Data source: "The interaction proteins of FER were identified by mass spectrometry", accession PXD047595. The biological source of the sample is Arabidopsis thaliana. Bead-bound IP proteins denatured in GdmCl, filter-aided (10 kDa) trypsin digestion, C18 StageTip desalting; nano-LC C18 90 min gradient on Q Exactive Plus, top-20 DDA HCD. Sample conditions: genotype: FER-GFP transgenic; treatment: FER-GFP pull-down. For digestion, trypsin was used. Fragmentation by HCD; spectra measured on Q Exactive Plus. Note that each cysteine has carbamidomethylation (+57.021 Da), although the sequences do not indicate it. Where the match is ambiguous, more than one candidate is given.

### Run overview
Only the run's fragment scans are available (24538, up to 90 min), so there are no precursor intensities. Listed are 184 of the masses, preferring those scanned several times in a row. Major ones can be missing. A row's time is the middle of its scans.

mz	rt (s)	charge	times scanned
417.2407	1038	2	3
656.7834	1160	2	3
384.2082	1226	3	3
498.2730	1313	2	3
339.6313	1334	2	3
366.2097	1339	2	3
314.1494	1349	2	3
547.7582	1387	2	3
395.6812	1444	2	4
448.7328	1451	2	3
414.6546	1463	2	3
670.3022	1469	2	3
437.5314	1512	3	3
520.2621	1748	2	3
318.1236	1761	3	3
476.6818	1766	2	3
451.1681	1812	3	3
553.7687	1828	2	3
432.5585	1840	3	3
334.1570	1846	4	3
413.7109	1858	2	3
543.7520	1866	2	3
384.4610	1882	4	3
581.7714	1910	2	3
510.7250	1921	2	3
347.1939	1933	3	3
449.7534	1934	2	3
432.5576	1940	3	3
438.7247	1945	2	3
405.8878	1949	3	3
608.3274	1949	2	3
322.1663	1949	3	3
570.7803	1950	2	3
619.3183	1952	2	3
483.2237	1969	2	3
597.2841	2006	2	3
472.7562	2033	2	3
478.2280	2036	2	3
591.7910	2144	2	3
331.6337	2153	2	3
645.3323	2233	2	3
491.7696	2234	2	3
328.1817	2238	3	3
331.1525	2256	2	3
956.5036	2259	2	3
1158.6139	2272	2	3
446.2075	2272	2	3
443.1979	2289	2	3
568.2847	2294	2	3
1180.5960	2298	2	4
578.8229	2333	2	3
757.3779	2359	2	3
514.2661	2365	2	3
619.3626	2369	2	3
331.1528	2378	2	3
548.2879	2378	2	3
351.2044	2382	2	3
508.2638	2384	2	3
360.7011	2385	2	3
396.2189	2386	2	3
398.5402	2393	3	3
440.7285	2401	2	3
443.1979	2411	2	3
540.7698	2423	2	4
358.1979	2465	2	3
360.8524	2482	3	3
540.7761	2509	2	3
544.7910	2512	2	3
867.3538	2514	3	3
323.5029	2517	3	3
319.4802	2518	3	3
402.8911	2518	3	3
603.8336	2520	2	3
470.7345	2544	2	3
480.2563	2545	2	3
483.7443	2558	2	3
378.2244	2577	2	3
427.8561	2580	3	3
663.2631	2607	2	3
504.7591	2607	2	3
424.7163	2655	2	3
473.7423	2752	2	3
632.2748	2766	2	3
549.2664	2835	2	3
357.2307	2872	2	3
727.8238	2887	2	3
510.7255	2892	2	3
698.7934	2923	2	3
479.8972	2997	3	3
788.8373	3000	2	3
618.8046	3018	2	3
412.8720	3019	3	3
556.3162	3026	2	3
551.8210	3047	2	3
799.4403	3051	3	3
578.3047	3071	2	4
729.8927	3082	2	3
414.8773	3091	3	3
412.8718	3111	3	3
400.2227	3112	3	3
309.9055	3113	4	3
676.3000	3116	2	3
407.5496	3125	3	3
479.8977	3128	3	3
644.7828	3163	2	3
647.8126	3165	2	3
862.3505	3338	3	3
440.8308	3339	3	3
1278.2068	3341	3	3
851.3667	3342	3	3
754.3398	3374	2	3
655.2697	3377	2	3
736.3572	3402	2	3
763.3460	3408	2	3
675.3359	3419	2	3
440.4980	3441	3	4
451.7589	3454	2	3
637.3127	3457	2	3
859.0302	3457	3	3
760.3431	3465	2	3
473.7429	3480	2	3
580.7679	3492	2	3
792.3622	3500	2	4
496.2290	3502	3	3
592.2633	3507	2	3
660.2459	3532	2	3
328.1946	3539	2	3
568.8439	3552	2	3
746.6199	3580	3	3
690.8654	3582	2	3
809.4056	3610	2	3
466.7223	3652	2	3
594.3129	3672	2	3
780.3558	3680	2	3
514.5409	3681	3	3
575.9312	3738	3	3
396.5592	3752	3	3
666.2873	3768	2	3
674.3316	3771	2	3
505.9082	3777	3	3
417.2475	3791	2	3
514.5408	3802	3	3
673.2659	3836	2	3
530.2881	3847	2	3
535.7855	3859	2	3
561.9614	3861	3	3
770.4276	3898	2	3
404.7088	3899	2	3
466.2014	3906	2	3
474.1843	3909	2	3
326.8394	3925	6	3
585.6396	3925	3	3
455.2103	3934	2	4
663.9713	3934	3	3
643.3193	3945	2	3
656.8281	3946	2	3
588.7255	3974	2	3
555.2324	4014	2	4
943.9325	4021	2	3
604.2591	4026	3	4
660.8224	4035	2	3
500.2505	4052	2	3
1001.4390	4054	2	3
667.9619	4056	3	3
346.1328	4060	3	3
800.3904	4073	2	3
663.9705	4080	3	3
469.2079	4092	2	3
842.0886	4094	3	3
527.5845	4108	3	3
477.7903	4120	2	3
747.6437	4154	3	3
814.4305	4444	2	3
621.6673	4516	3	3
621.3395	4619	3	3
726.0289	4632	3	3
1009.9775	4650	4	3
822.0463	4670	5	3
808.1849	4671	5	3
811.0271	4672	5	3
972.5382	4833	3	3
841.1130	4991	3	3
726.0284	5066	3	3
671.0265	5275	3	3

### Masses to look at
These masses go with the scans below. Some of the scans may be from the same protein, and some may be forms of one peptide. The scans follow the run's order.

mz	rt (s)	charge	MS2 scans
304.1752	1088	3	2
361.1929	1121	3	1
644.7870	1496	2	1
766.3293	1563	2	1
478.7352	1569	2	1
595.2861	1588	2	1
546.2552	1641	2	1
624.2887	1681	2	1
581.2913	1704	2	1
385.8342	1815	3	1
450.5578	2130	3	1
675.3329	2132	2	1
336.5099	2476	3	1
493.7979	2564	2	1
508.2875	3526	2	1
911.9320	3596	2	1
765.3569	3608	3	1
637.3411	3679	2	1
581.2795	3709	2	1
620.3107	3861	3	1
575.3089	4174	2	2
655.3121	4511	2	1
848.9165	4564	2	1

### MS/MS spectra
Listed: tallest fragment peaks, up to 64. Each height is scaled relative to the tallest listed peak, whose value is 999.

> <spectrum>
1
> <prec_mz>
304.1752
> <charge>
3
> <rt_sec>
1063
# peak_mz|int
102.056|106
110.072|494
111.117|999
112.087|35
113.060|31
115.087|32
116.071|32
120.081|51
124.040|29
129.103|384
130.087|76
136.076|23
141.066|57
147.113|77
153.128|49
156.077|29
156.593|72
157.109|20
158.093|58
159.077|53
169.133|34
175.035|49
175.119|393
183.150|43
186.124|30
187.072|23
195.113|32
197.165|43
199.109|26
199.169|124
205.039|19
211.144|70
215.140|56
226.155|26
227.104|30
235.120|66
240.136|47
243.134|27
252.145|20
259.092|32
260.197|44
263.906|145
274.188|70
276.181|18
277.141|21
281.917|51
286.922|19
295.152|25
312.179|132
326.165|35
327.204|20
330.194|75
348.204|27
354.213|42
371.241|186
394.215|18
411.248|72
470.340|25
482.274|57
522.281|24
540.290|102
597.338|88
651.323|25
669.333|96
Peak labels: {"y1": 175.119, "y2": 312.179, "y2(2+)": 156.593, "y3": 411.248, "y4": 540.290, "y5": 669.333, "y1-H2O": 157.109, "y1-NH3": 158.093, "y2-NH3": 295.152, "y4-H2O": 522.281, "y5-H2O": 651.323, "y5-H2O(2+)": 326.165, "E immonium": 102.056, "H immonium": 110.072, "R-NH3 immonium": 112.087}
Candidates: {"KIEEVHR": "98%"}
Source protein: Eukaryotic translation initiation factor 4G (EIF4G, Q76E23)

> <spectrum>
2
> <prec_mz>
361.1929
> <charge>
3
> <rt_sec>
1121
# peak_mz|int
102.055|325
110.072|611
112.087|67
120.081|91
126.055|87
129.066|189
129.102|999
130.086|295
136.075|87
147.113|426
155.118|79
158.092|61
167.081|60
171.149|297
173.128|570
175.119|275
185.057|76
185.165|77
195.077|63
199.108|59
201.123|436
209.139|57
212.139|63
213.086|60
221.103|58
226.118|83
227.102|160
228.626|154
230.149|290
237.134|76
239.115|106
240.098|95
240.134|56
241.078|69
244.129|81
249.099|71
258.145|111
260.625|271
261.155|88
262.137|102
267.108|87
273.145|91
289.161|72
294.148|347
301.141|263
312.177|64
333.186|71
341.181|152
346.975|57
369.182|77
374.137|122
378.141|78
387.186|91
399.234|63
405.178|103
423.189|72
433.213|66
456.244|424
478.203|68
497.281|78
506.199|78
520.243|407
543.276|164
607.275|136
Peak labels: {"y1": 147.113, "y2": 261.155, "y4": 497.281, "b4": 456.244, "y1-H2O": 129.102, "y1-NH3": 130.086, "y2-NH3": 244.129, "y6-NH3(2+)": 369.182, "y7-H2O(2+)": 433.213, "a2": 171.149, "E immonium": 102.055, "H immonium": 110.072}
Candidates: {"VVEQEHVNK": "95%"}
Source protein: Importin subunit beta-1 (KPNB1, Q9FJD4)

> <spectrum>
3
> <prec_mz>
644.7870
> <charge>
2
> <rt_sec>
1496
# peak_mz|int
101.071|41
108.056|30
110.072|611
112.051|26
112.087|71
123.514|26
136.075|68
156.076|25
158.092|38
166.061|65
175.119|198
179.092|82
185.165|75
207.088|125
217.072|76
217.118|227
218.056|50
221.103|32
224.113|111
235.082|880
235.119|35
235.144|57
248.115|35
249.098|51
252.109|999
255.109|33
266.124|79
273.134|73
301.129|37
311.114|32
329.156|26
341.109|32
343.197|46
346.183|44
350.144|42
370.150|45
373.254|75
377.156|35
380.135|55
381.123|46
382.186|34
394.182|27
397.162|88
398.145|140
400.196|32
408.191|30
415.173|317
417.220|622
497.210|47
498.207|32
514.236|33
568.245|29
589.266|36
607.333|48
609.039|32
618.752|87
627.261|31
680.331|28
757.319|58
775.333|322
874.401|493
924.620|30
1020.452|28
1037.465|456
Peak labels: {"y1": 175.119, "y3": 346.183, "y4": 417.220, "y6": 589.266, "y8": 775.333, "y9": 874.401, "y10": 1037.465, "b2": 252.109, "b3": 415.173, "b4": 514.236, "b7": 757.319, "y1-NH3": 158.092, "y3-NH3": 329.156, "y4-NH3": 400.196, "b2-NH3": 235.082, "b3-H2O": 397.162, "b3-NH3": 398.145, "b4-NH3": 497.210, "a2": 224.113, "internal HY-CO": 273.134, "internal HY": 301.129, "H immonium": 110.072, "R-NH3 immonium": 112.087, "Y immonium": 136.075}
Candidates: {"NHYVEGGDAGNR": "99%"}
Source protein: Large ribosomal subunit protein uL30x (RPL7C, P60039) (or a close relative)

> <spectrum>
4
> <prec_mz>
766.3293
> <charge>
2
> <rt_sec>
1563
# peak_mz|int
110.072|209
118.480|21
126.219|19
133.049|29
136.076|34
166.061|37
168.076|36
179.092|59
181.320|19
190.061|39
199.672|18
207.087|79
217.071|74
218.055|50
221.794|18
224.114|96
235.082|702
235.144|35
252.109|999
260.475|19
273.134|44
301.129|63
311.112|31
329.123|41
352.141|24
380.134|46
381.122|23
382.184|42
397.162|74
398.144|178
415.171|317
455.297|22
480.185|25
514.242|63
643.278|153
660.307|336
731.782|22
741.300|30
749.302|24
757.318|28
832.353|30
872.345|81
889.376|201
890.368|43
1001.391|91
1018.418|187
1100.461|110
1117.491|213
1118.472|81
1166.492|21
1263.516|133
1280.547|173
Compared with scan 3, the neutral mass is about 243.08 Da heavier. The peaks in common include that scan's b2, b3, b4 and b7. Shifted by that mass: scan 3's y4 to 660.307 (y6 here), y6 to 832.353 (y8 here), y8 to 1018.418 (y10 here), y9 to 1117.491 (y11 here), y10 to 1280.547 (y12 here).
Peak labels: {"y6": 660.307, "y8": 832.353, "y9": 889.376, "y10": 1018.418, "y11": 1117.491, "y12": 1280.547, "b2": 252.109, "b3": 415.171, "b4": 514.242, "b5": 643.278, "b7": 757.318, "b8": 872.345, "y10-NH3": 1001.391, "y11-NH3": 1100.461, "y12-NH3": 1263.516, "b2-NH3": 235.082, "b3-H2O": 397.162, "b3-NH3": 398.144, "a2": 224.114, "internal HY-CO": 273.134, "internal HY": 301.129, "H immonium": 110.072, "Y immonium": 136.076}
Candidates: {"NHYVEGGDAGNREN": "99%"}
Source protein: Large ribosomal subunit protein uL30x (RPL7C, P60039) (or a close relative)

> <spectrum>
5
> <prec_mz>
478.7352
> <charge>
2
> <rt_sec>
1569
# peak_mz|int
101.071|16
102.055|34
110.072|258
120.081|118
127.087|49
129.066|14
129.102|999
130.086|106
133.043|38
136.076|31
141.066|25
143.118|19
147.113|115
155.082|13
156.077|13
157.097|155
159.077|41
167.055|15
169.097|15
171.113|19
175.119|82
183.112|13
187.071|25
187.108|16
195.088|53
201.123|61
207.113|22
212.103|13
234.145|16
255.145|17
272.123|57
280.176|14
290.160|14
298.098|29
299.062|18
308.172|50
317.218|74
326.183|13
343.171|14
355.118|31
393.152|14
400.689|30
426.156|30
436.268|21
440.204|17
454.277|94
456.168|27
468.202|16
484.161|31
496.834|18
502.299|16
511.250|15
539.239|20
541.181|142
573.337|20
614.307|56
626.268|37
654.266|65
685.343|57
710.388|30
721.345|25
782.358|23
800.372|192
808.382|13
Peak labels: {"y1": 147.113, "y3": 317.218, "y4": 454.277, "y5": 614.307, "y6": 685.343, "y6(2+)": 343.171, "y7": 800.372, "y7(2+)": 400.689, "b2": 157.097, "b3": 272.123, "y1-NH3": 130.086, "y4-H2O": 436.268, "y7-H2O": 782.358, "a2": 129.102, "internal GI-CO": 143.118, "internal DA-CO": 159.077, "internal GI": 171.113, "internal DA": 187.071, "internal HG": 195.088, "internal CH": 298.098, "internal HGI": 308.172, "internal CHG": 355.118, "internal ACHG": 426.156, "internal CHGI": 468.202, "internal DACH": 484.161, "H immonium": 110.072, "C(cam) immonium": 133.043}
Candidates: {"GVDACHGIK": "99%"}
Source protein: Protein DJ-1 homolog A (DJ1A, Q9FPF0) (or a close relative)

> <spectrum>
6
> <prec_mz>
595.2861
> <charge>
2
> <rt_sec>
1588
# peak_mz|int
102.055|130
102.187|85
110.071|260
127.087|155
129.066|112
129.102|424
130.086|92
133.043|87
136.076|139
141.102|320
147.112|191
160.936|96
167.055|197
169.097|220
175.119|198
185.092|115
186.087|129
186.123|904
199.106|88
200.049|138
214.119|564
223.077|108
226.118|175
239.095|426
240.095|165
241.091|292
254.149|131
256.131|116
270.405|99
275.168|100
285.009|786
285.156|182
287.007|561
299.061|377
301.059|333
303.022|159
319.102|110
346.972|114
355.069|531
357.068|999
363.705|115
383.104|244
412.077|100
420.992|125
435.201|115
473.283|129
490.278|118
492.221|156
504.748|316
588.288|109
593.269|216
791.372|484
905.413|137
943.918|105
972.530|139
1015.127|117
Peak labels: {"y1": 147.112, "y2": 275.168, "y3": 435.201, "y4": 492.221, "y5": 593.269, "y7": 791.372, "y8": 905.413, "b2": 214.119, "b3": 285.156, "y1-H2O": 129.102, "y1-NH3": 130.086, "a2": 186.123, "C(cam) immonium": 133.043}
Candidates: {"NVANPTTGCQK": "99%"}
Source protein: Small ribosomal subunit protein eS6y (RPS6B, P51430) (or a close relative)

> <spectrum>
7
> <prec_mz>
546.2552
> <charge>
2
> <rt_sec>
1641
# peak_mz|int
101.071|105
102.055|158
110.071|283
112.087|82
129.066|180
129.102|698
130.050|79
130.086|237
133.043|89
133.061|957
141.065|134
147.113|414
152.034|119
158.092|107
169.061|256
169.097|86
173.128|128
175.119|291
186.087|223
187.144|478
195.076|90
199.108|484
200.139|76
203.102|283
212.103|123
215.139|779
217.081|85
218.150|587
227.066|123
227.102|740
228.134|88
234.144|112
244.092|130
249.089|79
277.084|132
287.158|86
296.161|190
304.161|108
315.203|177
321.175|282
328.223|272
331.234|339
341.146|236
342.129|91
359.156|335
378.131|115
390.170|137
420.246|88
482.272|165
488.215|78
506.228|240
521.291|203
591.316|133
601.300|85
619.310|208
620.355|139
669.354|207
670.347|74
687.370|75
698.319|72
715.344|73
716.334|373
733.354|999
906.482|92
Peak labels: {"y1": 133.061, "y3": 359.156, "b4": 506.228, "b5": 619.310, "b6": 733.354, "y2-H2O": 244.092, "y3-H2O": 341.146, "y3-NH3": 342.129, "b4-H2O": 488.215, "b5-H2O": 601.300, "b6-CH4SO": 669.354, "b6-H2O": 715.344, "b6-NH3": 716.334, "a5": 591.316, "internal TM(ox)E": 378.131, "internal M(ox)EI": 390.170, "E immonium": 102.055}
Candidates: {"KTM(ox)EINPEN": "99%"}
Source protein: Heat shock protein 90-2 (HSP90-2, P55737) (or a close relative)

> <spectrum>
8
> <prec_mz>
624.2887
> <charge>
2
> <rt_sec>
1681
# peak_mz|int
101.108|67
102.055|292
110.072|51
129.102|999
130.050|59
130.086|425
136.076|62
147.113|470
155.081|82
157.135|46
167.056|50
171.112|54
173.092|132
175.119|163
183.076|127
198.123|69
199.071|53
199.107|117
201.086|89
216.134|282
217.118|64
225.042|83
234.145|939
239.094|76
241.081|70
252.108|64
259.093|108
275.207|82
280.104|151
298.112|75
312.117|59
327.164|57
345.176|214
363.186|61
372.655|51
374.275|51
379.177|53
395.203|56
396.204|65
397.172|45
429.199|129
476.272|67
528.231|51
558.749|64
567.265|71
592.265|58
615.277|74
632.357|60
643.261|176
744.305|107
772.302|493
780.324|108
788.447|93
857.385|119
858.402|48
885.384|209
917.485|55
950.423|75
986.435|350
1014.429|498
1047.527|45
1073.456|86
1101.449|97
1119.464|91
Peak labels: {"y1": 147.113, "y2": 234.145, "y3": 363.186, "y4": 476.272, "y9(2+)": 567.265, "b5": 528.231, "b6": 643.261, "b7": 772.302, "b8": 885.384, "b9": 1014.429, "y1-H2O": 129.102, "y1-NH3": 130.086, "y2-H2O": 216.134, "y2-NH3": 217.118, "y3-H2O": 345.176, "y9-NH3(2+)": 558.749, "a7": 744.305, "a9": 986.435, "precursor-H2O(2+)": 615.277, "internal GP": 155.081, "K immonium": 101.108, "E immonium": 102.055}
Candidates: {"GGPCRDELESK": "99%"}
Source protein: Aha1 domain-containing protein (MEC18.18, Q9LHL7)

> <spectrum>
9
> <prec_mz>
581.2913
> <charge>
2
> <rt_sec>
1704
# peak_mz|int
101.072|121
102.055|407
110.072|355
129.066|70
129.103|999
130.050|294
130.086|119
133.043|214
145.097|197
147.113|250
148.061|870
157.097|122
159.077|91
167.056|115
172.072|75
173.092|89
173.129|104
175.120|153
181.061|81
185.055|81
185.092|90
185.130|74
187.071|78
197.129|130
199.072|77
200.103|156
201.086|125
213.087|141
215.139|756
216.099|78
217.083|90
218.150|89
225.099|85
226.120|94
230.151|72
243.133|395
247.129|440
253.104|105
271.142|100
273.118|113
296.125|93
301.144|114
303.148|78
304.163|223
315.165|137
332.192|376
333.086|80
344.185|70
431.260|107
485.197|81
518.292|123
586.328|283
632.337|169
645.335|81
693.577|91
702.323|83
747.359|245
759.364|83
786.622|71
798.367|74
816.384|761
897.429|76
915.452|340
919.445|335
Peak labels: {"y1": 147.113, "y2": 218.150, "y3": 332.192, "y4": 431.260, "y5": 518.292, "y6": 632.337, "y7": 747.359, "y9": 919.445, "b2": 243.133, "b3": 344.185, "y1-H2O": 129.103, "y1-NH3": 130.086, "y3-NH3": 315.165, "a2": 215.139, "E immonium": 102.055}
Candidates: {"LETADNSVNAK": "99%"}
Source protein: Eukaryotic translation initiation factor 4G (EIF4G, Q76E23)

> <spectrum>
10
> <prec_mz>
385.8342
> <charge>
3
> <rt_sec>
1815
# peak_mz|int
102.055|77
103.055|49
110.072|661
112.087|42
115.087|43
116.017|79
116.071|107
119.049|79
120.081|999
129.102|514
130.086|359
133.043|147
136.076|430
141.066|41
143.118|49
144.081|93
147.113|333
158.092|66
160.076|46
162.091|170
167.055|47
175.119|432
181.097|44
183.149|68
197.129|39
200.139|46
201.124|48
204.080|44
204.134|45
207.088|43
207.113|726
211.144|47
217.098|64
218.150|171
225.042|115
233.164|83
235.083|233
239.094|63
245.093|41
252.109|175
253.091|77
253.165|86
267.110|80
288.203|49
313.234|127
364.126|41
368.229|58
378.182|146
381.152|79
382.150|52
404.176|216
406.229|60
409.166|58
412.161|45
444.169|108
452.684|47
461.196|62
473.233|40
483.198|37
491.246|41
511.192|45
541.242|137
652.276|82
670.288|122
Peak labels: {"y1": 147.113, "y2": 218.150, "y3": 378.182, "y4": 541.242, "y5": 670.288, "y6(2+)": 404.176, "y7(2+)": 461.196, "y1-H2O": 129.102, "y1-NH3": 130.086, "y2-H2O": 200.139, "y2-NH3": 201.124, "y5-H2O": 652.276, "y7-NH3(2+)": 452.684, "b2-H2O": 217.098, "b6-NH3(2+)": 381.152, "a2": 207.113, "internal NH": 252.109, "internal HE": 267.110, "E immonium": 102.055, "H immonium": 110.072, "F immonium": 120.081, "C(cam) immonium": 133.043, "Y immonium": 136.076}
Candidates: {"SFNHEYCAK": "99%"}
Source protein: Delta-1-pyrroline-5-carboxylate synthase A (P5CSA, P54887)

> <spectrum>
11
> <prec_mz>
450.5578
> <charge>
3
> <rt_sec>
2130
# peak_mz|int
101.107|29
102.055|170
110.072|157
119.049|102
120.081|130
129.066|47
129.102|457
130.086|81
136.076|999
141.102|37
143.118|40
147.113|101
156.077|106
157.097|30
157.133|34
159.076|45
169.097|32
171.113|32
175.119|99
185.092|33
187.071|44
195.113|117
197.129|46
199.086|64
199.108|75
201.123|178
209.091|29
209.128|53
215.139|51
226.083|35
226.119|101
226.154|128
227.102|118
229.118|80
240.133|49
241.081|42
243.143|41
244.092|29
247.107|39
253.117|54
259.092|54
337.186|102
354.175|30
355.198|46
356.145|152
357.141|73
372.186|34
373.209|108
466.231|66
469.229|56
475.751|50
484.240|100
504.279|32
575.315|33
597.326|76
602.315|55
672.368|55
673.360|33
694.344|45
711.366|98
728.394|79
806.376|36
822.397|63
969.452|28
Peak labels: {"y2": 253.117, "b2": 226.154, "b3": 355.198, "b4": 484.240, "b5": 597.326, "b6": 711.366, "b2-NH3": 209.128, "b3-H2O": 337.186, "b3-H2O(2+)": 169.097, "b4-H2O": 466.231, "b6-NH3": 694.344, "b8-H2O(2+)": 475.751, "a1": 101.107, "internal NKE-H2O": 354.175, "internal PEE": 356.145, "internal NKE": 372.186, "internal PEEI": 469.229, "E immonium": 102.055, "Y immonium": 136.076}
Candidates: {"KPEEINKEEYA": "99%"}
Source protein: Heat shock protein 90-2 (HSP90-2, P55737) (or a close relative)

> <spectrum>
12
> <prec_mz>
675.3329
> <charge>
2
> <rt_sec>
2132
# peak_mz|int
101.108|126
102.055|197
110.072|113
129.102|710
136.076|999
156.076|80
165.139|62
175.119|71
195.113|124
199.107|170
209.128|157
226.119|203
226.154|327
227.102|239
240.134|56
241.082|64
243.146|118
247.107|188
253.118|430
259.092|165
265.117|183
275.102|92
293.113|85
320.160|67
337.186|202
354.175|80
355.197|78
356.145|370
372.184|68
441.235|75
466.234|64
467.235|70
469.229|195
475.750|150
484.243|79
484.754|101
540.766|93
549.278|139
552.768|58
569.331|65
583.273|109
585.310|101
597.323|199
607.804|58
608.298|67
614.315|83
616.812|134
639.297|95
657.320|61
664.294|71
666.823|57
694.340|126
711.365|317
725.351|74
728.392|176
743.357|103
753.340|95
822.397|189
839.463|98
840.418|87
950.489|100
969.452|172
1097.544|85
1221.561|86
Same neutral mass as scan 11, in a different charge state and at about the same time. Recurring here: scan 11's b2, b3, b4, b5, b6 and y2.
Peak labels: {"y2": 253.118, "y5": 639.297, "y6": 753.340, "y10": 1221.561, "b2": 226.154, "b3": 355.197, "b4": 484.243, "b5": 597.323, "b6": 711.365, "b7": 839.463, "b8(2+)": 484.754, "b9": 1097.544, "b9(2+)": 549.278, "b2-NH3": 209.128, "b3-H2O": 337.186, "b4-H2O": 466.234, "b6-NH3": 694.340, "b8-H2O": 950.489, "b8-H2O(2+)": 475.750, "b9-NH3(2+)": 540.766, "a1": 101.108, "a5": 569.331, "precursor-NH3(2+)": 666.823, "internal PE-CO": 199.107, "internal PE": 227.102, "internal EE-H2O": 241.082, "internal NK": 243.146, "internal EE": 259.092, "internal EY-CO": 265.117, "internal EY-H2O": 275.102, "internal EY": 293.113, "internal NKE-H2O": 354.175, "internal PEE": 356.145, "internal NKE": 372.184, "internal PEEI": 469.229, "internal PEEIN": 583.273, "E immonium": 102.055, "Y immonium": 136.076}
Candidates: {"KPEEINKEEYA": "99%"}
Source protein: Heat shock protein 90-2 (HSP90-2, P55737) (or a close relative)

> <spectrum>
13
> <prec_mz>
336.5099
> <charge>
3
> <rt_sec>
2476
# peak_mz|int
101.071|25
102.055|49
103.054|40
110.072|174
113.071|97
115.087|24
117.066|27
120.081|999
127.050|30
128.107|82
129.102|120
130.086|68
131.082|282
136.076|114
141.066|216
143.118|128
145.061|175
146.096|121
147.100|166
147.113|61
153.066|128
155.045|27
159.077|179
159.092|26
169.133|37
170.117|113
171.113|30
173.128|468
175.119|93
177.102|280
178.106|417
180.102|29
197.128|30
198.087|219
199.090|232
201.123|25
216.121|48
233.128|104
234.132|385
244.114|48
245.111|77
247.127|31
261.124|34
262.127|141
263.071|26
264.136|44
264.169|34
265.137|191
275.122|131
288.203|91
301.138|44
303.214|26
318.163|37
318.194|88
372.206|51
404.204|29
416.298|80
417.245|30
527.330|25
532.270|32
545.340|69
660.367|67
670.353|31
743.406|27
Peak labels: {"y1": 147.113, "y2": 303.214, "y3": 416.298, "y4": 545.340, "y5": 660.367, "y6(2+)": 404.204, "b2": 201.123, "y1-H2O": 129.102, "y1-NH3": 130.086, "y4-H2O": 527.330, "y4-H2O(2+)": 264.169, "y6-CH4SO": 743.406, "y6-CH4SO(2+)": 372.206, "a2": 173.128, "E immonium": 102.055}
Candidates: {"SIM(ox)DELRK": "90%"}
Source protein: Heat shock protein 90-2 (HSP90-2, P55737) (or a close relative)

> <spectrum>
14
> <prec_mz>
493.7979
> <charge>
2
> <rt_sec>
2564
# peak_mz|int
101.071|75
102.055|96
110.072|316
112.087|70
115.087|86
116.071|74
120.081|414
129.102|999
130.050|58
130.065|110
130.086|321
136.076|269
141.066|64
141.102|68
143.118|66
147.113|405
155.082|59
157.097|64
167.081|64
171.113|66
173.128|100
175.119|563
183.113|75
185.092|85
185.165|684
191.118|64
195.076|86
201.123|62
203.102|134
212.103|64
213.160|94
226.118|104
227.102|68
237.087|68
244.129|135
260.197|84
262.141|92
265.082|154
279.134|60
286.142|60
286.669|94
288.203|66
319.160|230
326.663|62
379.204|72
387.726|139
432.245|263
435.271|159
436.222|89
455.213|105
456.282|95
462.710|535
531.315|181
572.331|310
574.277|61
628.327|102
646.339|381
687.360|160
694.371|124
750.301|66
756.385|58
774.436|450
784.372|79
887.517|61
Peak labels: {"y1": 147.113, "y2": 262.141, "y3": 319.160, "y4": 432.245, "y5": 531.315, "y6": 646.339, "y7": 774.436, "y7(2+)": 387.726, "y8": 887.517, "b2": 213.160, "b4": 456.282, "y1-H2O": 129.102, "y1-NH3": 130.086, "y2-H2O": 244.129, "y6-H2O": 628.327, "y7-NH3(2+)": 379.204, "a2": 185.165, "internal LGD": 286.142}
Candidates: {"VIKDVLGDK": "99%"}
Source protein: Heat shock protein 90-2 (HSP90-2, P55737) (or a close relative)

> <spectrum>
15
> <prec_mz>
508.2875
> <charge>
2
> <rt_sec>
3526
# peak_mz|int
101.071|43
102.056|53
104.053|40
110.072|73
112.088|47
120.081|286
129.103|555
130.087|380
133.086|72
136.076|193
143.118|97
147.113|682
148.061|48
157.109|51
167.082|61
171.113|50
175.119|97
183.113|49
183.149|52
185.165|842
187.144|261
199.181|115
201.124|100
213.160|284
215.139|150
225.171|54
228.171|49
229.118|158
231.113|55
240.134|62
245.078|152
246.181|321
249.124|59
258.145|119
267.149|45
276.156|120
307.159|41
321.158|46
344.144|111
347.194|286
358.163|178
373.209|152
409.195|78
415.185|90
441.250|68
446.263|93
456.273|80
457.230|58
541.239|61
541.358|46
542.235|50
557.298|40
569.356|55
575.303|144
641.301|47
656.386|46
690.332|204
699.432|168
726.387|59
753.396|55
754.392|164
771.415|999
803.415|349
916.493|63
Peak labels: {"y1": 147.113, "y2": 276.156, "y3": 347.194, "y4": 446.263, "y5": 575.303, "y6": 690.332, "y7": 803.415, "y8": 916.493, "b2": 213.160, "y1-H2O": 129.103, "y1-NH3": 130.087, "y2-H2O": 258.145, "y5-H2O": 557.298, "a2": 185.165, "internal DEV": 344.144, "internal LDE": 358.163, "internal DEVA": 415.185, "internal LDEV": 457.230, "E immonium": 102.056}
Candidates: {"VLLDEVAEK": "99%"}
Source protein: Protein DJ-1 homolog A (DJ1A, Q9FPF0)

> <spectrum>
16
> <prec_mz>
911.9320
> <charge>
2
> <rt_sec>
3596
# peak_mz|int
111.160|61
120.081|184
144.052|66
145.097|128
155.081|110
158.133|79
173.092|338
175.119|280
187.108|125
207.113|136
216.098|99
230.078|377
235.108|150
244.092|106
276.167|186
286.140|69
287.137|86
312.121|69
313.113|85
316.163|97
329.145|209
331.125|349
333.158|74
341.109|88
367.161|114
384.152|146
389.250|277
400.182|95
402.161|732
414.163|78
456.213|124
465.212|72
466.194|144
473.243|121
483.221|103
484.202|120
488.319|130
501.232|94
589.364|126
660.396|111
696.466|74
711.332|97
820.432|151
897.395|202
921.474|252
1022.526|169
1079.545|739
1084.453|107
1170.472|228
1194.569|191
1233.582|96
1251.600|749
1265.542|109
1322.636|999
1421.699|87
Peak labels: {"y1": 175.119, "y2": 276.167, "y3": 389.250, "y4": 488.319, "y5": 589.364, "y6": 660.396, "y7": 820.432, "y8": 921.474, "y9": 1022.526, "y10": 1079.545, "y11": 1194.569, "y12": 1251.600, "y13": 1322.636, "y14": 1421.699, "b2": 173.092, "b3": 287.137, "b4": 402.161, "b5": 501.232, "y12-H2O": 1233.582, "b2-H2O": 155.081, "b4-H2O": 384.152, "b5-H2O": 483.221, "b5-NH3": 484.202, "a2": 145.097, "internal TN": 216.098, "internal ND": 230.078, "internal AGD": 244.092, "internal DVA": 286.140, "internal TND-H2O": 313.113, "internal NDV": 329.145, "internal TND": 331.125, "internal NDVA": 400.182}
Candidates: {"ATNDVAGDGTTCATVLTR": "99%"}
Source protein: Chaperonin CPN60, mitochondrial (CPN60, P29197) (or a close relative)

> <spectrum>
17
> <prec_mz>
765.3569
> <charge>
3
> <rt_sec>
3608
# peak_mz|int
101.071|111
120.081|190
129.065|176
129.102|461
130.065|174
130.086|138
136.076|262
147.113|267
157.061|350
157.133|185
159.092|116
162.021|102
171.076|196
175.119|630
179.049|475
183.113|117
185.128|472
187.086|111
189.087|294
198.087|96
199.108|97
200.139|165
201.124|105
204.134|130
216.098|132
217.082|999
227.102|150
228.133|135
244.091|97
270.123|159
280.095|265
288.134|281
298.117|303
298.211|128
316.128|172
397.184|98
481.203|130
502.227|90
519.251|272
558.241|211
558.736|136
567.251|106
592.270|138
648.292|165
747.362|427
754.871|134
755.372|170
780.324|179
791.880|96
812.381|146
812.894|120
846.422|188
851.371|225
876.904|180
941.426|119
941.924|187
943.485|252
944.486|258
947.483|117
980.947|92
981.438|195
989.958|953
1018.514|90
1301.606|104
Peak labels: {"y1": 175.119, "y4": 519.251, "y5": 648.292, "y6": 747.362, "y7": 846.422, "y8": 947.483, "y9": 1018.514, "y13(2+)": 754.871, "y14(2+)": 812.381, "y15(2+)": 876.904, "y16(2+)": 941.426, "y17(2+)": 989.958, "b2": 217.082, "y4-NH3": 502.227, "y17-H2O(2+)": 980.947, "y17-NH3(2+)": 981.438, "a2": 189.087, "Y immonium": 136.076, "y13(2+) 13C": 755.372, "y16(2+) 13C": 941.924}
Candidates: {"TDVPEEDRYGNATVVENTER": "99%"}
Source protein: Aha1 domain-containing protein (MEC18.18, Q9LHL7)

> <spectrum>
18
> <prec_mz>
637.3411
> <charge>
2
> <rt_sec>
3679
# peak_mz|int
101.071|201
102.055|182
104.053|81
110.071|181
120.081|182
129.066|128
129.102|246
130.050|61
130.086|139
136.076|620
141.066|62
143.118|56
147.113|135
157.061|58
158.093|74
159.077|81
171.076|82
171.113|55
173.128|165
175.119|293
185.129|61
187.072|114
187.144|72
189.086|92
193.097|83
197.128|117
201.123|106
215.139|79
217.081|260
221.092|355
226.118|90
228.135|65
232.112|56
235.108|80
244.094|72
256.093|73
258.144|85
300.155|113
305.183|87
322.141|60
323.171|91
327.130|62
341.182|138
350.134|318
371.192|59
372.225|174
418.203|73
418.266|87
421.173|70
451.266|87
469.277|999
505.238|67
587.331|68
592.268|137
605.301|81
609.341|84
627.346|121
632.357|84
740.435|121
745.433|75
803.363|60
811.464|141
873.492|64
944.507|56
Peak labels: {"y1": 147.113, "y3": 372.225, "y4": 469.277, "y6": 627.346, "y7": 740.435, "y8": 811.464, "b2": 221.092, "b3": 350.134, "y1-H2O": 129.102, "y1-NH3": 130.086, "y2-NH3": 258.144, "y4-H2O": 451.266, "y6-H2O": 609.341, "a2": 193.097, "a3": 322.141, "internal GT-H2O": 141.066, "internal IG-CO": 143.118, "internal GT": 159.077, "internal IG": 171.113, "internal IA": 185.129, "internal GE": 187.072, "internal PQ": 226.118, "internal GEI": 300.155, "internal PPQ": 323.171, "internal GEIA": 371.192, "Q immonium": 101.071, "E immonium": 102.055, "Y immonium": 136.076}
Candidates: {"YGEIAIGTPPQK": "99%"}
Source protein: Aspartic proteinase A1 (APA1, O65390) (or a close relative)

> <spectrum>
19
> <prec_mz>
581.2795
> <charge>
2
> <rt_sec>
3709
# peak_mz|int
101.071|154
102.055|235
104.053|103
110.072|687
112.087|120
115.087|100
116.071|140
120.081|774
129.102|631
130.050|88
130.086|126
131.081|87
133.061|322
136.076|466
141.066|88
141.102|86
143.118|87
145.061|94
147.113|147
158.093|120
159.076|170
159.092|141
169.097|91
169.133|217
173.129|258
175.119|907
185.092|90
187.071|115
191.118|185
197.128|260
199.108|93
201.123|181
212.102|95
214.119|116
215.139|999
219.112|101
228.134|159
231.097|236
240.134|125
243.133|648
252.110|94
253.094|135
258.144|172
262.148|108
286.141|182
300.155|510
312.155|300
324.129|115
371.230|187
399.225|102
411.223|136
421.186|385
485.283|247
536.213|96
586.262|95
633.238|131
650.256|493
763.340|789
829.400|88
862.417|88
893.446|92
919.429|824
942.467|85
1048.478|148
Peak labels: {"y1": 175.119, "y3": 421.186, "y4": 536.213, "y5": 650.256, "y6": 763.340, "y7": 862.417, "y8": 919.429, "y9": 1048.478, "b2": 243.133, "b3": 300.155, "b4": 399.225, "y1-NH3": 158.093, "a2": 215.139, "a4": 371.230, "internal EG-CO": 159.076, "internal EG": 187.071, "internal IN": 228.134, "internal EGV": 286.141, "E immonium": 102.055, "M immonium": 104.053, "R-NH3 immonium": 112.087}
Candidates: {"LEGVINDMDR": "99%"}
Source protein: Eukaryotic translation initiation factor 3 subunit L (Q8H152)

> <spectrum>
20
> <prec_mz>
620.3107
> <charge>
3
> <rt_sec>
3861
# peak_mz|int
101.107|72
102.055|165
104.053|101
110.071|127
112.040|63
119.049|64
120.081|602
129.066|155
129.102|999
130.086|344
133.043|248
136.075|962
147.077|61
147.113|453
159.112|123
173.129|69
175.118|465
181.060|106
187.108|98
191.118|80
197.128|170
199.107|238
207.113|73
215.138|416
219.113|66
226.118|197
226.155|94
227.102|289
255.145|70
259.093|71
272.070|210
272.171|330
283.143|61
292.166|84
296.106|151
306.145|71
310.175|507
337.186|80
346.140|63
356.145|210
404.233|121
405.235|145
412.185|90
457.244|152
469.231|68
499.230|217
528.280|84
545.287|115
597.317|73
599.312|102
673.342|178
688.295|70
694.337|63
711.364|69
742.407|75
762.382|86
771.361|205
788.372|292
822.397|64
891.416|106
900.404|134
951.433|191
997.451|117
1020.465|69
Relative to scan 11, the neutral mass is about 509.26 Da heavier. Shared peaks include scan 11's b2, b5 and b6. Moved by the same mass: scan 11's y2 to 762.382 (y6 here).
Peak labels: {"y1": 147.113, "y2": 310.175, "y3": 457.244, "y4": 528.280, "y5": 599.312, "y6": 762.382, "y7": 891.416, "y8": 1020.465, "b2": 226.155, "b5": 597.317, "b6": 711.364, "y1-H2O": 129.102, "y1-NH3": 130.086, "y2-H2O": 292.166, "y2-NH3(2+)": 147.077, "b3-H2O": 337.186, "b6-NH3": 694.337, "a1": 101.107, "internal YAA": 306.145, "internal PEE": 356.145, "internal PEEI": 469.231, "E immonium": 102.055, "F immonium": 120.081, "Y immonium": 136.075}
Candidates: {"KPEEINKEEYAAFYK": "99%"}
Source protein: Heat shock protein 90-2 (HSP90-2, P55737) (or a close relative)

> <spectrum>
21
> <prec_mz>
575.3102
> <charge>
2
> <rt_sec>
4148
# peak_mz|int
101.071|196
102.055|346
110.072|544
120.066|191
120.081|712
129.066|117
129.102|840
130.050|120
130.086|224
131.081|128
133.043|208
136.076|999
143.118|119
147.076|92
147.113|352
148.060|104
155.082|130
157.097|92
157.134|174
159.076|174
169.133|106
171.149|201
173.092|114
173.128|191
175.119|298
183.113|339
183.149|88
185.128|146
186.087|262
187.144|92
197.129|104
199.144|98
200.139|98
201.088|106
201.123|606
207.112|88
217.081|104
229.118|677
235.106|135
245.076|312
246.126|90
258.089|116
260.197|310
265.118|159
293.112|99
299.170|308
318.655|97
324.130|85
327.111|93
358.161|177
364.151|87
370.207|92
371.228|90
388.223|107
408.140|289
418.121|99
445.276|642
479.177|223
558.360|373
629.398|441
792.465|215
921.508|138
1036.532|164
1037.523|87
Peak labels: {"y1": 147.113, "y2": 260.197, "y4": 445.276, "y5": 558.360, "y6": 629.398, "y7": 792.465, "y8": 921.508, "y9": 1036.532, "b2": 229.118, "b3": 358.161, "y1-H2O": 129.102, "y1-NH3": 130.086, "y3-NH3": 371.228, "y7-NH3(2+)": 388.223, "a2": 201.123, "internal IGQ": 299.170, "internal EYA": 364.151, "internal AIGQ": 370.207, "internal DEY": 408.140, "internal DEYA": 479.177, "Q immonium": 101.071, "E immonium": 102.055, "Y immonium": 136.076}
Candidates: {"IDEYAIGQLK": "99%"}
Source protein: Heat shock protein 90-2 (HSP90-2, P55737) (or a close relative)

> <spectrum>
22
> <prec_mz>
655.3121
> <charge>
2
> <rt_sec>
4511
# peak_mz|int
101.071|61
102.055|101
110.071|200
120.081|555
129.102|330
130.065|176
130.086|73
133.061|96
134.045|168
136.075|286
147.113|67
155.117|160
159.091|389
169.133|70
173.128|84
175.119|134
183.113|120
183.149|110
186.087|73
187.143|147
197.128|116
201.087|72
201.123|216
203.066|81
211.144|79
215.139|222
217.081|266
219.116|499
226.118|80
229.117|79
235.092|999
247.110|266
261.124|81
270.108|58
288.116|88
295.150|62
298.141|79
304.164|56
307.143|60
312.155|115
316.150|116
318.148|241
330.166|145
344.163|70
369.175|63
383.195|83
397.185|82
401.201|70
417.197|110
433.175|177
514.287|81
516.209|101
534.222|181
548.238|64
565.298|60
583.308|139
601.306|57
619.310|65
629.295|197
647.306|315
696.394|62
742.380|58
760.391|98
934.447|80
Peak labels: {"y1": 134.045, "y2": 235.092, "b2": 247.110, "b3": 318.148, "b4": 433.175, "b5": 534.222, "b6": 647.306, "b7": 760.391, "y2-H2O": 217.081, "y3-H2O": 330.166, "b2-CH4SO": 183.113, "b4-CH4SO": 369.175, "b5-H2O": 516.209, "b6-CH4SO": 583.308, "b6-H2O": 629.295, "b7-CH4SO": 696.394, "b7-H2O": 742.380, "a2": 219.116, "a6": 619.310, "internal ADT-H2O": 270.108, "internal ADT": 288.116, "internal LSD-H2O": 298.141, "internal LSD": 316.150, "internal ADTL": 401.201, "internal SDIT": 417.197}
Candidates: {"M(ox)VADTLLSDITD": "99%"}
Source protein: Protein DJ-1 homolog A (DJ1A, Q9FPF0) (or a close relative)

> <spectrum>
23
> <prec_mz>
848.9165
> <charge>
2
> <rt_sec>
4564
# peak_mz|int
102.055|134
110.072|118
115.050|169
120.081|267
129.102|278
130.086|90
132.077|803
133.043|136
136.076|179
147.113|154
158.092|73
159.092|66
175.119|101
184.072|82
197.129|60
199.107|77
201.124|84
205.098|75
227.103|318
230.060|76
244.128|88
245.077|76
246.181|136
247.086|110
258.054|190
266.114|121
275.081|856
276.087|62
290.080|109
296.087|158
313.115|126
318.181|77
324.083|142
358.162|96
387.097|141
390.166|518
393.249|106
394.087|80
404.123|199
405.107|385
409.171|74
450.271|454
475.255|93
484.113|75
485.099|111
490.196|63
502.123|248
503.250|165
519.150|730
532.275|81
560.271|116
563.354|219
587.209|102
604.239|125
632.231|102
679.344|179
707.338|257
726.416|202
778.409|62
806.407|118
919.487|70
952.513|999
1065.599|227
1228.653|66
Peak labels: {"y1": 147.113, "y2": 246.181, "y3": 393.249, "y4": 450.271, "y5": 563.354, "y6": 726.416, "y8": 952.513, "y9": 1065.599, "b2": 275.081, "b3": 404.123, "b4": 519.150, "b5": 632.231, "y1-H2O": 129.102, "y1-NH3": 130.086, "b2-NH3": 258.054, "b3-NH3": 387.097, "b4-NH3": 502.123, "a2": 247.086, "a5": 604.239, "internal PE-CO": 199.107, "internal GF": 205.098, "internal PE": 227.103, "internal ED": 245.077, "internal CE": 290.080, "internal LGF": 318.181, "internal EDI": 358.162, "internal PEY": 390.166, "internal CED": 405.107, "internal IPEY": 503.250, "internal PEYLG": 560.271, "internal PEYLGF": 707.338, "E immonium": 102.055, "F immonium": 120.081, "C(cam) immonium": 133.043, "Y immonium": 136.076}
Candidates: {"NCEDIIPEYLGFVK": "99%"}
Source protein: Heat shock protein 90-2 (HSP90-2, P55737) (or a close relative)

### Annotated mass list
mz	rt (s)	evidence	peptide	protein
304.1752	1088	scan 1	KIEEVHR	EIF4G
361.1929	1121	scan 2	VVEQEHVNK	KPNB1
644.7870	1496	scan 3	NHYVEGGDAGNR	RPL7C (or a close relative)
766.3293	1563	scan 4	NHYVEGGDAGNREN	RPL7C (or a close relative)
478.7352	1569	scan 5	GVDACHGIK	DJ1A (or a close relative)
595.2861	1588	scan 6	NVANPTTGCQK	RPS6B (or a close relative)
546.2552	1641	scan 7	KTM(ox)EINPEN	HSP90-2 (or a close relative)
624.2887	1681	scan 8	GGPCRDELESK	MEC18.18
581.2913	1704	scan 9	LETADNSVNAK	EIF4G
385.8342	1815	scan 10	SFNHEYCAK	P5CSA
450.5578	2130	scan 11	KPEEINKEEYA	HSP90-2 (or a close relative)
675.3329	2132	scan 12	KPEEINKEEYA	HSP90-2 (or a close relative)
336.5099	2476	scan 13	SIM(ox)DELRK	HSP90-2 (or a close relative)
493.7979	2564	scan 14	VIKDVLGDK	HSP90-2 (or a close relative)
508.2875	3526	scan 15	VLLDEVAEK	DJ1A
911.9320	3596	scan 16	ATNDVAGDGTTCATVLTR	CPN60 (or a close relative)
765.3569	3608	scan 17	TDVPEEDRYGNATVVENTER	MEC18.18
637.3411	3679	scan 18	YGEIAIGTPPQK	APA1 (or a close relative)
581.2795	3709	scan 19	LEGVINDMDR	Eukaryotic translation initiation factor 3 subunit L (Q8H152)
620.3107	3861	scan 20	KPEEINKEEYAAFYK	HSP90-2 (or a close relative)
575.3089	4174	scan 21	IDEYAIGQLK	HSP90-2 (or a close relative)
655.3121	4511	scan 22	M(ox)VADTLLSDITD	DJ1A (or a close relative)
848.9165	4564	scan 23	NCEDIIPEYLGFVK	HSP90-2 (or a close relative)

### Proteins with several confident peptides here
- Scans 1 and 9: 2 peptides of Eukaryotic translation initiation factor 4G (EIF4G, Q76E23). These scans cover residues 892-902 and 1331-1337 of its 1727 residues.
- Scans 3 and 4: 2 peptides of Large ribosomal subunit protein uL30x (RPL7C, P60039). These scans cover residues 219-232 of its 242 residues. Each could also come from a close relative.
- Scans 5, 15 and 22: 3 peptides of Protein DJ-1 homolog A (DJ1A, Q9FPF0). These scans cover residues 45-65 and 264-272 of its 392 residues. 2 of the peptides could also come from a close relative.
- Scans 7, 11, 12, 13, 14, 20, 21 and 23: 7 peptides of Heat shock protein 90-2 (HSP90-2, P55737). These scans cover residues 271-285, 344-357, 496-505, 545-553 and 603-619 of its 699 residues. Each could also come from a close relative.
- Scans 8 and 17: 2 peptides of Aha1 domain-containing protein (MEC18.18, Q9LHL7). These scans cover residues 166-176 and 323-342 of its 360 residues.